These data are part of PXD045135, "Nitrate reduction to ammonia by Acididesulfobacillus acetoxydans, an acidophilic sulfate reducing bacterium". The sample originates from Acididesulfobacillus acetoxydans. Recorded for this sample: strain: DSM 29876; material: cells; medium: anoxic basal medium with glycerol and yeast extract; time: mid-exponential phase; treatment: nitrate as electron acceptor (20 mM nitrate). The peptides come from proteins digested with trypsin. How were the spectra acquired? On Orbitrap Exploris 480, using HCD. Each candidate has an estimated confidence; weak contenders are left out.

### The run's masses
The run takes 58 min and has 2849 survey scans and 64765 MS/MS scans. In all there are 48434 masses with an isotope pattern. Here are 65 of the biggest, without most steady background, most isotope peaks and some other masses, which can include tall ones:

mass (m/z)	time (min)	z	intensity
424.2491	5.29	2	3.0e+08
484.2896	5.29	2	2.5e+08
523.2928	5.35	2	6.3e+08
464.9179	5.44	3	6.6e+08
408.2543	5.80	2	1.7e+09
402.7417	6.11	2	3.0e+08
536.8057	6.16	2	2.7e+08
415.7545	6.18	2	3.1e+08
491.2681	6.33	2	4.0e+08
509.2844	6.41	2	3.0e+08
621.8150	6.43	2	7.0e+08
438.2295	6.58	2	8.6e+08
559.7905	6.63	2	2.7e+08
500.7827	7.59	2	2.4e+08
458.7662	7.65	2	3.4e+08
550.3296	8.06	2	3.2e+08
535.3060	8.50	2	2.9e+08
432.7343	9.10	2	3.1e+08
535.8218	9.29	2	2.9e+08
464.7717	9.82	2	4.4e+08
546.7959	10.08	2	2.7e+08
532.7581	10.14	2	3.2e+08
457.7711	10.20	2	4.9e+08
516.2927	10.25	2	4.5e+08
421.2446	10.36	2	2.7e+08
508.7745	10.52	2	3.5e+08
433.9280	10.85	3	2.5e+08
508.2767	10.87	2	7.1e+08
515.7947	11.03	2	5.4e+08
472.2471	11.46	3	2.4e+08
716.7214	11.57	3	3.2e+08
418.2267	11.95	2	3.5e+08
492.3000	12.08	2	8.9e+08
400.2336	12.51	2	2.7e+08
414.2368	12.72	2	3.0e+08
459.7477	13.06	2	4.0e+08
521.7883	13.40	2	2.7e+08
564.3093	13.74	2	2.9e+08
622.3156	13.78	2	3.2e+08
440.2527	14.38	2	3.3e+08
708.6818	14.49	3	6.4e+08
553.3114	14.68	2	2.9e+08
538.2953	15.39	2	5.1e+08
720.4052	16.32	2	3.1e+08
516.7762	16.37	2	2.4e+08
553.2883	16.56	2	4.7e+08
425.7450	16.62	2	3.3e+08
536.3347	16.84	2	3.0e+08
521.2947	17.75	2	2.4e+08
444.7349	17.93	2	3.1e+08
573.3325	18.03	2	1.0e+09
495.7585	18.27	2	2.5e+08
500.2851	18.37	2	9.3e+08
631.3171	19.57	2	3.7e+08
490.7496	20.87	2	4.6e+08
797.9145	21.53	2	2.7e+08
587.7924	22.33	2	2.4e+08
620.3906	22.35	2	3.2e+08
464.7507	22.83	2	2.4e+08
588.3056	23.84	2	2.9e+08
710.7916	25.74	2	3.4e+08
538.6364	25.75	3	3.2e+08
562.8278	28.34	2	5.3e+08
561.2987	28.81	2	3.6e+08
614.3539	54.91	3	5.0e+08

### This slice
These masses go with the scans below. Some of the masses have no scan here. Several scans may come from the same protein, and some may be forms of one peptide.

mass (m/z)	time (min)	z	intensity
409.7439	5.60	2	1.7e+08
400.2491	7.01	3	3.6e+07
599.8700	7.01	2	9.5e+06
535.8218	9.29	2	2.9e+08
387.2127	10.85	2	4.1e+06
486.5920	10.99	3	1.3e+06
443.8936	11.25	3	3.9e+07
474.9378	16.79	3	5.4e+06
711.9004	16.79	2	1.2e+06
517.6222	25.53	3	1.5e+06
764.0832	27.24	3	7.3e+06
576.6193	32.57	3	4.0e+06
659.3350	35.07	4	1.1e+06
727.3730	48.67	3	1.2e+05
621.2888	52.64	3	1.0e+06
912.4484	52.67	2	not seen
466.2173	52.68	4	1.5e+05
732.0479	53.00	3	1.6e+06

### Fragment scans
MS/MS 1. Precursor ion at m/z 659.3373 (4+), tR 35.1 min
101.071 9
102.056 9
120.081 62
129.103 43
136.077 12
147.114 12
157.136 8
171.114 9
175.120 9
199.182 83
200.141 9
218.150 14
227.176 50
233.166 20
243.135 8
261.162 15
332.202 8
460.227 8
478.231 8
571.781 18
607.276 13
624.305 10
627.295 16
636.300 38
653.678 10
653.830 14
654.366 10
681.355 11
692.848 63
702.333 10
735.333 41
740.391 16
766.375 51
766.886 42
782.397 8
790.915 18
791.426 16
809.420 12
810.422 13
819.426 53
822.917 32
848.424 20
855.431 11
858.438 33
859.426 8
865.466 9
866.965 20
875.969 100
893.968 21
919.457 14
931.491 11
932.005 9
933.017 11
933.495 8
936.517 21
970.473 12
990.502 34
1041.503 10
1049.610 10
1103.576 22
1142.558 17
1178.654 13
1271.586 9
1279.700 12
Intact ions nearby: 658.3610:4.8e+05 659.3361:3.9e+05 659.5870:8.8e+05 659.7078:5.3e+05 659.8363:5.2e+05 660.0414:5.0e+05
Identified fragments:
147.114	y1
218.150	y2
855.431	y7
970.473	y8
1041.503	y9
1142.558	y10
571.781	y10^2+
1271.586	y11
636.300	y11^2+
692.848	y12^2+
766.375	y13^2+
822.917	y14^2+
858.438	y15^2+
893.968	y16^2+
478.231	b4
607.276	b5
735.333	b6
848.424	b7
919.457	b8
460.227	b8^2+
990.502	b9
1103.576	b10
129.103	y1-18
200.141	y2-18
627.295	y11-18^2+
233.166	LF-28 internal
243.135	LE internal
261.162	LF internal
332.202	ALF internal
101.071	immonium Q
102.056	immonium E
120.081	immonium F
136.077	immonium Y
First choice: KEGYEQLAALFLETADNEKEHAK - confident, 99%
From: Ferritin- like diiron domain protein (DEACI_0923, A0A8S0WWG6)
Looks chimeric with: IILGTAETEIATKFAEAAK (3+, m/z 659.71): b2 227.176, y9 936.517, y10 1049.610, y11 1178.654, y12 1279.700

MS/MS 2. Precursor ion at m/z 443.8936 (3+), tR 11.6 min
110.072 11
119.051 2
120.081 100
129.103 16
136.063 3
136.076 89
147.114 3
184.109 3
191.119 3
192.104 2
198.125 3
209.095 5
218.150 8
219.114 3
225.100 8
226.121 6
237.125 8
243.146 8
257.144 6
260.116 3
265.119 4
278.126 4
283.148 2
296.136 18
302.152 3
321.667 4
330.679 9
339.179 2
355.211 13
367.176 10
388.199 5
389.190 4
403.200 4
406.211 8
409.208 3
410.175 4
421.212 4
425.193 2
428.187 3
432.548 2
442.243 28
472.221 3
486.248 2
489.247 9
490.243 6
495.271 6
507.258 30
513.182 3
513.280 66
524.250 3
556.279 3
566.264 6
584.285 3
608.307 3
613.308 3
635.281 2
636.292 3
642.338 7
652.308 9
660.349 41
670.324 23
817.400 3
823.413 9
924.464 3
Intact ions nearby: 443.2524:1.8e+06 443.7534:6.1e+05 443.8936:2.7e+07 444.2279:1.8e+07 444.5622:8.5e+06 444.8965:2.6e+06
Identified fragments:
147.114	y1
218.150	y2
355.211	y3
442.243	y4
513.280	y5
257.144	y5^2+
660.349	y6
330.679	y6^2+
823.413	y7
924.464	y8
243.146	b2
406.211	b3
507.258	b4
670.324	b5
817.400	b6
129.103	y1-18
495.271	y5-18
642.338	y6-18
226.121	b2-17
388.199	b3-18
489.247	b4-18
652.308	b5-18
191.119	FA-28 internal
219.114	FA internal
225.100	SH internal
237.125	YT-28 internal
265.119	YT internal
278.126	ASH-18 internal
296.136	ASH internal
367.176	ASHA internal
410.175	YTY-18 internal
428.187	YTY internal
556.279	KYTY internal
110.072	immonium H
120.081	immonium F
136.076	immonium Y
First choice: NKYTYFASHAK - confident, 99%
From: Ferritin- like diiron domain protein (DEACI_0923, A0A8S0WWG6)

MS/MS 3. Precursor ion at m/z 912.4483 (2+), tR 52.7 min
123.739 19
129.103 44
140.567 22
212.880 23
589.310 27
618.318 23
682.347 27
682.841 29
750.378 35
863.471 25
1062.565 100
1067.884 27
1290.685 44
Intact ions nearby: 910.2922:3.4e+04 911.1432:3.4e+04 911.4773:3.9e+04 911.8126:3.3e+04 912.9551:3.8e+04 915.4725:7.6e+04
Identified fragments:
750.378	y6
863.471	y7
1062.565	y9
1290.685	y11
First choice: AEGFEDIAQLFEEVAR - probable, 90%
From: Ferritin- like diiron domain protein (DEACI_0923, A0A8S0WWG6)

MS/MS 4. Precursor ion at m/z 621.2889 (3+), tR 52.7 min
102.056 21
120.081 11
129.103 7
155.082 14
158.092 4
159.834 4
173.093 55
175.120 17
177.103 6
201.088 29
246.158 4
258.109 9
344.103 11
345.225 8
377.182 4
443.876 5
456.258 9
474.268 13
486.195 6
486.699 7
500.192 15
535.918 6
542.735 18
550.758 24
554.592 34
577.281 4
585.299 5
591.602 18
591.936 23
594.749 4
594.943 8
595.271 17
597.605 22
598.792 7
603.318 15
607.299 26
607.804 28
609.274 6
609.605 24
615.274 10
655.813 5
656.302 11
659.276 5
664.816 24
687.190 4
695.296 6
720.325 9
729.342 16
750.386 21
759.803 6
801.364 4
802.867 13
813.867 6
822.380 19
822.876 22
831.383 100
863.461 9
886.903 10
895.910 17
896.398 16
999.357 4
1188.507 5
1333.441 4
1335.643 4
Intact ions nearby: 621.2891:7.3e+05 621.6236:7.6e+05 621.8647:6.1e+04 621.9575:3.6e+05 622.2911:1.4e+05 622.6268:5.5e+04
Identified fragments:
175.120	y1
246.158	y2
345.225	y3
474.268	y4
603.318	y5
750.386	y6
863.461	y7
664.816	y11^2+
729.342	y12^2+
802.867	y13^2+
831.383	y14^2+
554.592	y14^3+
895.910	y15^2+
597.605	y15^3+
201.088	b2
258.109	b3
687.190	b6
158.092	y1-17
456.258	y4-18
585.299	y5-18
655.813	y11-18^2+
656.302	y11-17^2+
720.325	y12-18^2+
822.380	y14-18^2+
822.876	y14-17^2+
886.903	y15-18^2+
173.093	a2
615.274	precursor-18^3+
102.056	immonium E
120.081	immonium F
First choice: AEGFEDIAQLFEEVAR with a potassium ion in place of a proton (+37.956 Da) (unlocalised) - probable, 90%
From: Ferritin- like diiron domain protein (DEACI_0923, A0A8S0WWG6)

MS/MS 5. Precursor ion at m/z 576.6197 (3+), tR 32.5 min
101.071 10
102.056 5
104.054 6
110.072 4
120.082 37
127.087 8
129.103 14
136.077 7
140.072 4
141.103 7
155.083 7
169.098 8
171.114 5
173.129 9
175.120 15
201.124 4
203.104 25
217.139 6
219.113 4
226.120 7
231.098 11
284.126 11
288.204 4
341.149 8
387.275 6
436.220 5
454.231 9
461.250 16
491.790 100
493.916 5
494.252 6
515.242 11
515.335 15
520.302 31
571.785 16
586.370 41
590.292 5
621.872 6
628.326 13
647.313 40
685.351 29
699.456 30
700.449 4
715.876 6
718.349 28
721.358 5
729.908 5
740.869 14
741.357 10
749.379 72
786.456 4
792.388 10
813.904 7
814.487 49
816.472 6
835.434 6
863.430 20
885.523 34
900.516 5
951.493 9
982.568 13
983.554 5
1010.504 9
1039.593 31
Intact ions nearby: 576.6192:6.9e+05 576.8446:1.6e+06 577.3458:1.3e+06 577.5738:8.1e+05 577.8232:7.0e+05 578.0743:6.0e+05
Identified fragments: no assignments
First choice: not identified

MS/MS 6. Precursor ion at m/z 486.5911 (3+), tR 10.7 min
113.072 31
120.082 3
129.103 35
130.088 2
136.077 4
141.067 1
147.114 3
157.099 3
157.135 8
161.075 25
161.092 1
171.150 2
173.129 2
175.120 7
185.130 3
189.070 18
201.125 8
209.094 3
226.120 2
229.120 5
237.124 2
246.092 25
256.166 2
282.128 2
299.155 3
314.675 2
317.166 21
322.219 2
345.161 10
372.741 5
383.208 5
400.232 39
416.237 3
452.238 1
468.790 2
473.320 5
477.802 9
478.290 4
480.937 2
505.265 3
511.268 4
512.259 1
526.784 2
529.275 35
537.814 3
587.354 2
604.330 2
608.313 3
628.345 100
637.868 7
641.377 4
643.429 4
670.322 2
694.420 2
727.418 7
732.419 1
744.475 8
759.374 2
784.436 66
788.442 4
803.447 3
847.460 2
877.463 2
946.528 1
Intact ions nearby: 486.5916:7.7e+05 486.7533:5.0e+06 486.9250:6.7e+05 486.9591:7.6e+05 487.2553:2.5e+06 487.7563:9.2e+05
Relative to scan 2, the neutral mass is about 128.09 Da heavier. Shared peaks include scan 2's b5 and y1. Shifted by that mass: scan 2's y5 to 641.377 (y6 here), y6 to 788.442 (y7 here).
Identified fragments:
147.114	y1
641.377	y6
788.442	y7
526.784	y9^2+
608.313	y10^2+
670.322	b5
129.103	y1-18
130.088	y1-17
226.120	b2-17
113.072	b2-18^2+
120.082	immonium F
136.077	immonium Y
First choice: NKYTYFASHAKK - probable, 90%
From: Ferritin- like diiron domain protein (DEACI_0923, A0A8S0WWG6)
Looks chimeric with: GMGVVEPQR (2+, m/z 486.75): y1 175.120, b2 189.070, b3 246.092, b4 345.161, y3 400.232, y4 529.275, y5 628.345, y6 727.418, y7 784.436

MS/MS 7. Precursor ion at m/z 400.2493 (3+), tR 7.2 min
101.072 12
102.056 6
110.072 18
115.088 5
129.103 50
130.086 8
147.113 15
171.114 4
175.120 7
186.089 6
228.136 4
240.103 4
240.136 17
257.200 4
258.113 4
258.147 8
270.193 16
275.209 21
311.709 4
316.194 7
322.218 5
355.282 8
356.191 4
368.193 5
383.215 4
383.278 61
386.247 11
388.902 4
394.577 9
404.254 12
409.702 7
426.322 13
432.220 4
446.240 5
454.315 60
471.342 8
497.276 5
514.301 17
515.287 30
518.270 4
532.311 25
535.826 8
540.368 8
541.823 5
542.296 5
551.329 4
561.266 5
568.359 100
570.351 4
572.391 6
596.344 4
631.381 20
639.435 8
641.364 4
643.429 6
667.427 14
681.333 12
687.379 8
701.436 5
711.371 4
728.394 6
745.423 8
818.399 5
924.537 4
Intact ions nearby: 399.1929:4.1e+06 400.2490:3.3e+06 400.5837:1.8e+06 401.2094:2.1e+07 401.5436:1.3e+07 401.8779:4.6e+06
Identified fragments:
147.113	y1
275.209	y2
404.254	y3
532.311	y4
631.381	y5
316.194	y5^2+
745.423	y6
270.193	b2
383.278	b3
454.315	b4
568.359	b5
667.427	b6
924.537	b8
129.103	y1-18
130.086	y1-17
257.200	y2-18
514.301	y4-18
515.287	y4-17
258.147	y4-17^2+
728.394	y6-17
551.329	b5-17
355.282	a3
426.322	a4
639.435	a6
394.577	precursor-17^3+
186.089	AN internal
228.136	VQ internal
101.072	immonium Q
102.056	immonium E
First choice: RLLANVQEKK - confident, 99%
From: Ferritin- like diiron domain protein (DEACI_0923, A0A8S0WWG6)

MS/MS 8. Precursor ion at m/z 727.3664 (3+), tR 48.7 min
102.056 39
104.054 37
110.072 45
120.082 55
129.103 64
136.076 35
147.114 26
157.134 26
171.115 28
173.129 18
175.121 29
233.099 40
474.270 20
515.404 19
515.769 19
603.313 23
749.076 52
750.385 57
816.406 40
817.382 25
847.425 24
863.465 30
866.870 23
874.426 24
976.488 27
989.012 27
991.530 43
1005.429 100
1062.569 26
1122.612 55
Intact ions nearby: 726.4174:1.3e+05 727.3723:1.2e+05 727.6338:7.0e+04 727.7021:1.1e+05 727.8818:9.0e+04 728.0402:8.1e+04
Compared with scan 3, the neutral mass is about 356.20 Da heavier. Recurring here: scan 3's y6, y7 and y9.
Identified fragments:
175.121	y1
474.270	y4
603.313	y5
750.385	y6
863.465	y7
991.530	y8
1062.569	y9
1005.429	b9
102.056	a1
120.082	immonium F
First choice: EARAEGFEDIAQLFEEVAR - probable, 90%
From: Ferritin- like diiron domain protein (DEACI_0923, A0A8S0WWG6)

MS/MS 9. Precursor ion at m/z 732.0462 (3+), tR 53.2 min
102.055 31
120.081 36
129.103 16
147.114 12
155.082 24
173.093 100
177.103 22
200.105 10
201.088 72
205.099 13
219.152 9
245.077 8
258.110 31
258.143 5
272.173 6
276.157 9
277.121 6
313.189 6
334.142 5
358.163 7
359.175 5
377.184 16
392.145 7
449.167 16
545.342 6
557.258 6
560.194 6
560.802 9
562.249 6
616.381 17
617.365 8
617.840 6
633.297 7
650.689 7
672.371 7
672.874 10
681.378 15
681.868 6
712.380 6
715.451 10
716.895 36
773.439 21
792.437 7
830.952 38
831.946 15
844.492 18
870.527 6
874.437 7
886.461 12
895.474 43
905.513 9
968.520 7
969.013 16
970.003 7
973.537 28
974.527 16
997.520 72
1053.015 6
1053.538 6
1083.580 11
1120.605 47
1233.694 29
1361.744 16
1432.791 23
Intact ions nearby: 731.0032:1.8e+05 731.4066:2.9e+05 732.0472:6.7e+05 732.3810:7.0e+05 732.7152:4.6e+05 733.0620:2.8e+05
Against scan 3, this peptide measures about 370.23 Da heavier. Moved by the same mass: scan 3's y6 to 1120.605 (y9 here), y7 to 1233.694 (y10 here), y9 to 1432.791 (y12 here).
Identified fragments:
147.114	y1
276.157	y2
545.342	y4
616.381	y5
715.451	y6
844.492	y7
973.537	y8
1120.605	y9
560.802	y9^2+
1233.694	y10
1361.744	y11
681.378	y11^2+
1432.791	y12
716.895	y12^2+
773.439	y13^2+
830.952	y14^2+
895.474	y15^2+
969.013	y16^2+
997.520	y17^2+
201.088	b2
258.110	b3
129.103	y1-18
258.143	y2-18
672.371	y11-18^2+
886.461	y15-18^2+
173.093	a2
177.103	GF-28 internal
200.105	AQ internal
205.099	GF internal
245.077	ED internal
277.121	FE internal
313.189	IAQ internal
334.142	EGF internal
358.163	EDI internal
392.145	FED internal
449.167	GFED internal
102.055	immonium E
120.081	immonium F
672.874	y11-18^2+ M+1
First choice: AEGFEDIAQLFEEVARIEK - confident, 99%
From: Ferritin- like diiron domain protein (DEACI_0923, A0A8S0WWG6)

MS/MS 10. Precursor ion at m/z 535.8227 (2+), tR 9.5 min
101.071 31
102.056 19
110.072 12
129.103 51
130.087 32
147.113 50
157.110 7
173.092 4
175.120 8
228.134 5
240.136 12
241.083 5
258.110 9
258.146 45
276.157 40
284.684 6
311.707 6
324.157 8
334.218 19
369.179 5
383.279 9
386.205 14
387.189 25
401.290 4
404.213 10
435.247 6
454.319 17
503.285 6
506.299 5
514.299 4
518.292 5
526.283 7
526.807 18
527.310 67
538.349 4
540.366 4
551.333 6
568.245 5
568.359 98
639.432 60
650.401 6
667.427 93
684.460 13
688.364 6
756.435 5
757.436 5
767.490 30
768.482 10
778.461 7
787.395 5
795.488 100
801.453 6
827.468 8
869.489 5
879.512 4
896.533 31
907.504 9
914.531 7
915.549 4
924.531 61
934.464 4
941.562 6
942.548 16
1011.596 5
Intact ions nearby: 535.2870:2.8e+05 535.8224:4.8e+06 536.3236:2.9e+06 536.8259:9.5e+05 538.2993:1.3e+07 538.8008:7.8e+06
Relative to scan 7, this peptide measures about 128.10 Da lighter. The peaks in common include scan 7's b3, b4, b5, b6, b8 and y1. Shifted by that mass: that scan's y3 to 276.157 (y2 here), y4 to 404.213 (y3 here), y5 to 503.285 (y4 here).
Identified fragments:
147.113	y1
276.157	y2
404.213	y3
503.285	y4
688.364	y6
801.453	y7
914.531	y8
383.279	b3
454.319	b4
568.359	b5
284.684	b5^2+
667.427	b6
334.218	b6^2+
795.488	b7
924.531	b8
129.103	y1-18
130.087	y1-17
258.146	y2-18
386.205	y3-18
387.189	y3-17
896.533	y8-18
551.333	b5-17
650.401	b6-17
778.461	b7-17
907.504	b8-17
540.366	a5
639.432	a6
767.490	a7
527.310	precursor-17^2+
228.134	VQ internal
258.110	QE internal
101.071	immonium Q
102.056	immonium E
First choice: RLLANVQEK - confident, 99%
From: Ferritin- like diiron domain protein (DEACI_0923, A0A8S0WWG6)

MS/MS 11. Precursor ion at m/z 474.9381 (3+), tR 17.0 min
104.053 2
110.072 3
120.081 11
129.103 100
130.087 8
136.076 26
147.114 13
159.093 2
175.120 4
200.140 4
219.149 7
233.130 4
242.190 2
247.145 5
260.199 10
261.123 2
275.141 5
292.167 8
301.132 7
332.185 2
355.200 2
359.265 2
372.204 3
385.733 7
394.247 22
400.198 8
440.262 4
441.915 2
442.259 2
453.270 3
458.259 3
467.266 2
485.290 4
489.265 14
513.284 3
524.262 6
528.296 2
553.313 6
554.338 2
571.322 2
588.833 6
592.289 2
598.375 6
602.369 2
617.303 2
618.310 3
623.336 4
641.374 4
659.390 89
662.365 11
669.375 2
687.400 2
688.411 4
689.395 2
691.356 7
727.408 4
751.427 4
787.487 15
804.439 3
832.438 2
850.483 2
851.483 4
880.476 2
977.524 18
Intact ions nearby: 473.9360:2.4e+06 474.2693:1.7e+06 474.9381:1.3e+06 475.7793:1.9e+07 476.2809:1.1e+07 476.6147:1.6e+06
Identified fragments:
175.120	y1
524.262	y3
623.336	y4
751.427	y5
880.476	y6
977.524	y7
489.265	y7^2+
553.313	y8^2+
588.833	y9^2+
662.365	y10^2+
441.915	y10^3+
247.145	b2
219.149	a2
355.200	KPE internal
120.081	immonium F
136.076	immonium Y
159.093	immonium W
First choice: VFAKPEKVYWR - confident, 99%
From: Ferritin- like diiron domain protein (DEACI_0923, A0A8S0WWG6)
Looks chimeric with: YKGGWVLK (2+, m/z 475.78): y1 147.114, y2 260.199, b2 292.167, y3 359.265, b5 592.289, y5 602.369, y6 659.390, b6 691.356, y7 787.487, b7 804.439

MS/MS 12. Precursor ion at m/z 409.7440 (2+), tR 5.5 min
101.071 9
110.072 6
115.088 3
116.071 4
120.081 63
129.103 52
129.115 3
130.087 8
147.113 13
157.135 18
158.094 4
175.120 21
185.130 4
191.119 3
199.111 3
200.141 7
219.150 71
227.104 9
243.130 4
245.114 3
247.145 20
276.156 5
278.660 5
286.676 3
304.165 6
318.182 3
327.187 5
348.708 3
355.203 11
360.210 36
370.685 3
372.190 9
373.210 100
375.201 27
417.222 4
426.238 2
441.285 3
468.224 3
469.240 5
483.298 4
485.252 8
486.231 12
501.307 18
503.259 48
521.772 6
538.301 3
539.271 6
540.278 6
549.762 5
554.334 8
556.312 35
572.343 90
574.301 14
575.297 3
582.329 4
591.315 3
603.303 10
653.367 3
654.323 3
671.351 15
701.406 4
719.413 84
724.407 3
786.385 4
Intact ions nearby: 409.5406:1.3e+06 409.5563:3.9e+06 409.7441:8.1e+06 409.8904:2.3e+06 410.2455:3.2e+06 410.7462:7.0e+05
Against scan 11, the neutral mass is about 604.32 Da lighter. Recurring here: that scan's b2. Shifted by that mass, divided by the ion's charge: that scan's y5 to 147.113 (y1 here), y6 to 276.156 (y2 here), y7 to 373.210 (y3 here), y9^2+ to 286.676 (y5^2+ here), y10^2+ to 360.210 (y6^2+ here).
Identified fragments:
147.113	y1
276.156	y2
373.210	y3
501.307	y4
572.343	y5
286.676	y5^2+
719.413	y6
360.210	y6^2+
247.145	b2
318.182	b3
129.103	y1-18
130.087	y1-17
355.203	y3-18
483.298	y4-18
554.334	y5-18
701.406	y6-18
219.150	a2
199.111	PE-28 internal
200.141	AK internal
227.104	PE internal
426.238	AKPE internal
120.081	immonium F
First choice: VFAKPEK - confident, 99%
From: Ferritin- like diiron domain protein (DEACI_0923, A0A8S0WWG6)

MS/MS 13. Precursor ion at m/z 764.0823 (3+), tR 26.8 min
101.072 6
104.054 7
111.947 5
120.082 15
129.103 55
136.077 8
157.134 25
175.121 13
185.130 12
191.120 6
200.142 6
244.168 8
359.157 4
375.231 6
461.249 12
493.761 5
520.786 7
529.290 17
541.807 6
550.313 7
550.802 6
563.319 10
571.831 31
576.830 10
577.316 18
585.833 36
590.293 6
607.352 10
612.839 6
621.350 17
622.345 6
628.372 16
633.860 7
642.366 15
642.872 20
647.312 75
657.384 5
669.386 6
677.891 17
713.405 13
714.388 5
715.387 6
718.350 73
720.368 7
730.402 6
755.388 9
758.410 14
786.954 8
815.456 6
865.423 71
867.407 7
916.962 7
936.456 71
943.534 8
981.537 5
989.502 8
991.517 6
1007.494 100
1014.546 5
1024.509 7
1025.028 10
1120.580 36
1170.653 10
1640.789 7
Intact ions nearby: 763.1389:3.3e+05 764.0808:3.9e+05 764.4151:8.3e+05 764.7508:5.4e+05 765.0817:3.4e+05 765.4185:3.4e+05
Identified fragments:
175.121	y1
461.249	y4
590.293	y5
647.312	y6
718.350	y7
865.423	y8
936.456	y9
1007.494	y10
1120.580	y11
989.502	y19^2+
185.130	b2
815.456	b8
943.534	b9
529.290	b10^2+
1170.653	b11
585.833	b11^2+
642.366	b12^2+
677.891	b13^2+
713.405	b14^2+
786.954	b15^2+
669.386	b7-17
576.830	b11-18^2+
577.316	b11-17^2+
633.860	b12-17^2+
157.134	a2
758.410	precursor-17^3+
359.157	TEQ internal
101.072	immonium Q
120.082	immonium F
642.872	b12^2+ M+1
First choice: ALKGSKTEQNLLAAFAGESQAR - confident, 99%
From: Ferritin- like diiron domain protein (DEACI_0923, A0A8S0WWG6)

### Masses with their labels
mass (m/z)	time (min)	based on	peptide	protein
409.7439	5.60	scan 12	VFAKPEK	Ferritin- like diiron domain protein (A0A8S0WWG6)
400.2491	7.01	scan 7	RLLANVQEKK	Ferritin- like diiron domain protein (A0A8S0WWG6)
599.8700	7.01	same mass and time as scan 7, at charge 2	RLLANVQEKK	Ferritin- like diiron domain protein (A0A8S0WWG6)
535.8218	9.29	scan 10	RLLANVQEK	Ferritin- like diiron domain protein (A0A8S0WWG6)
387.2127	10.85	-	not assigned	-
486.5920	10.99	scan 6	NKYTYFASHAKK	Ferritin- like diiron domain protein (A0A8S0WWG6)
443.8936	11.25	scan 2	NKYTYFASHAK	Ferritin- like diiron domain protein (A0A8S0WWG6)
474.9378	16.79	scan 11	VFAKPEKVYWR	Ferritin- like diiron domain protein (A0A8S0WWG6)
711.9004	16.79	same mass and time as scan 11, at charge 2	VFAKPEKVYWR	Ferritin- like diiron domain protein (A0A8S0WWG6)
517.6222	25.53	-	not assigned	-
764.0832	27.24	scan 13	ALKGSKTEQNLLAAFAGESQAR	Ferritin- like diiron domain protein (A0A8S0WWG6)
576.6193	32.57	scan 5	not assigned	-
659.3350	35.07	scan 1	KEGYEQLAALFLETADNEKEHAK	Ferritin- like diiron domain protein (A0A8S0WWG6)
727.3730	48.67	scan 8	EARAEGFEDIAQLFEEVAR	Ferritin- like diiron domain protein (A0A8S0WWG6)
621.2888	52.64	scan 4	AEGFEDIAQLFEEVAR with a potassium ion in place of a proton (+37.956 Da); the site is not settled	Ferritin- like diiron domain protein (A0A8S0WWG6)
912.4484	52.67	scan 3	AEGFEDIAQLFEEVAR	Ferritin- like diiron domain protein (A0A8S0WWG6)
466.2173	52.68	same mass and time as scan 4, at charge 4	AEGFEDIAQLFEEVAR with a potassium ion in place of a proton (+37.956 Da); the site is not settled	Ferritin- like diiron domain protein (A0A8S0WWG6)
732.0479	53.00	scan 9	AEGFEDIAQLFEEVARIEK	Ferritin- like diiron domain protein (A0A8S0WWG6)

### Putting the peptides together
- Scans 1, 2, 3, 4, 6, 7, 8, 9, 10, 11, 12 and 13: 11 peptides of Ferritin- like diiron domain protein (DEACI_0923, A0A8S0WWG6). These scans cover residues 2-57, 94-115 and 123-143 of its 177 residues.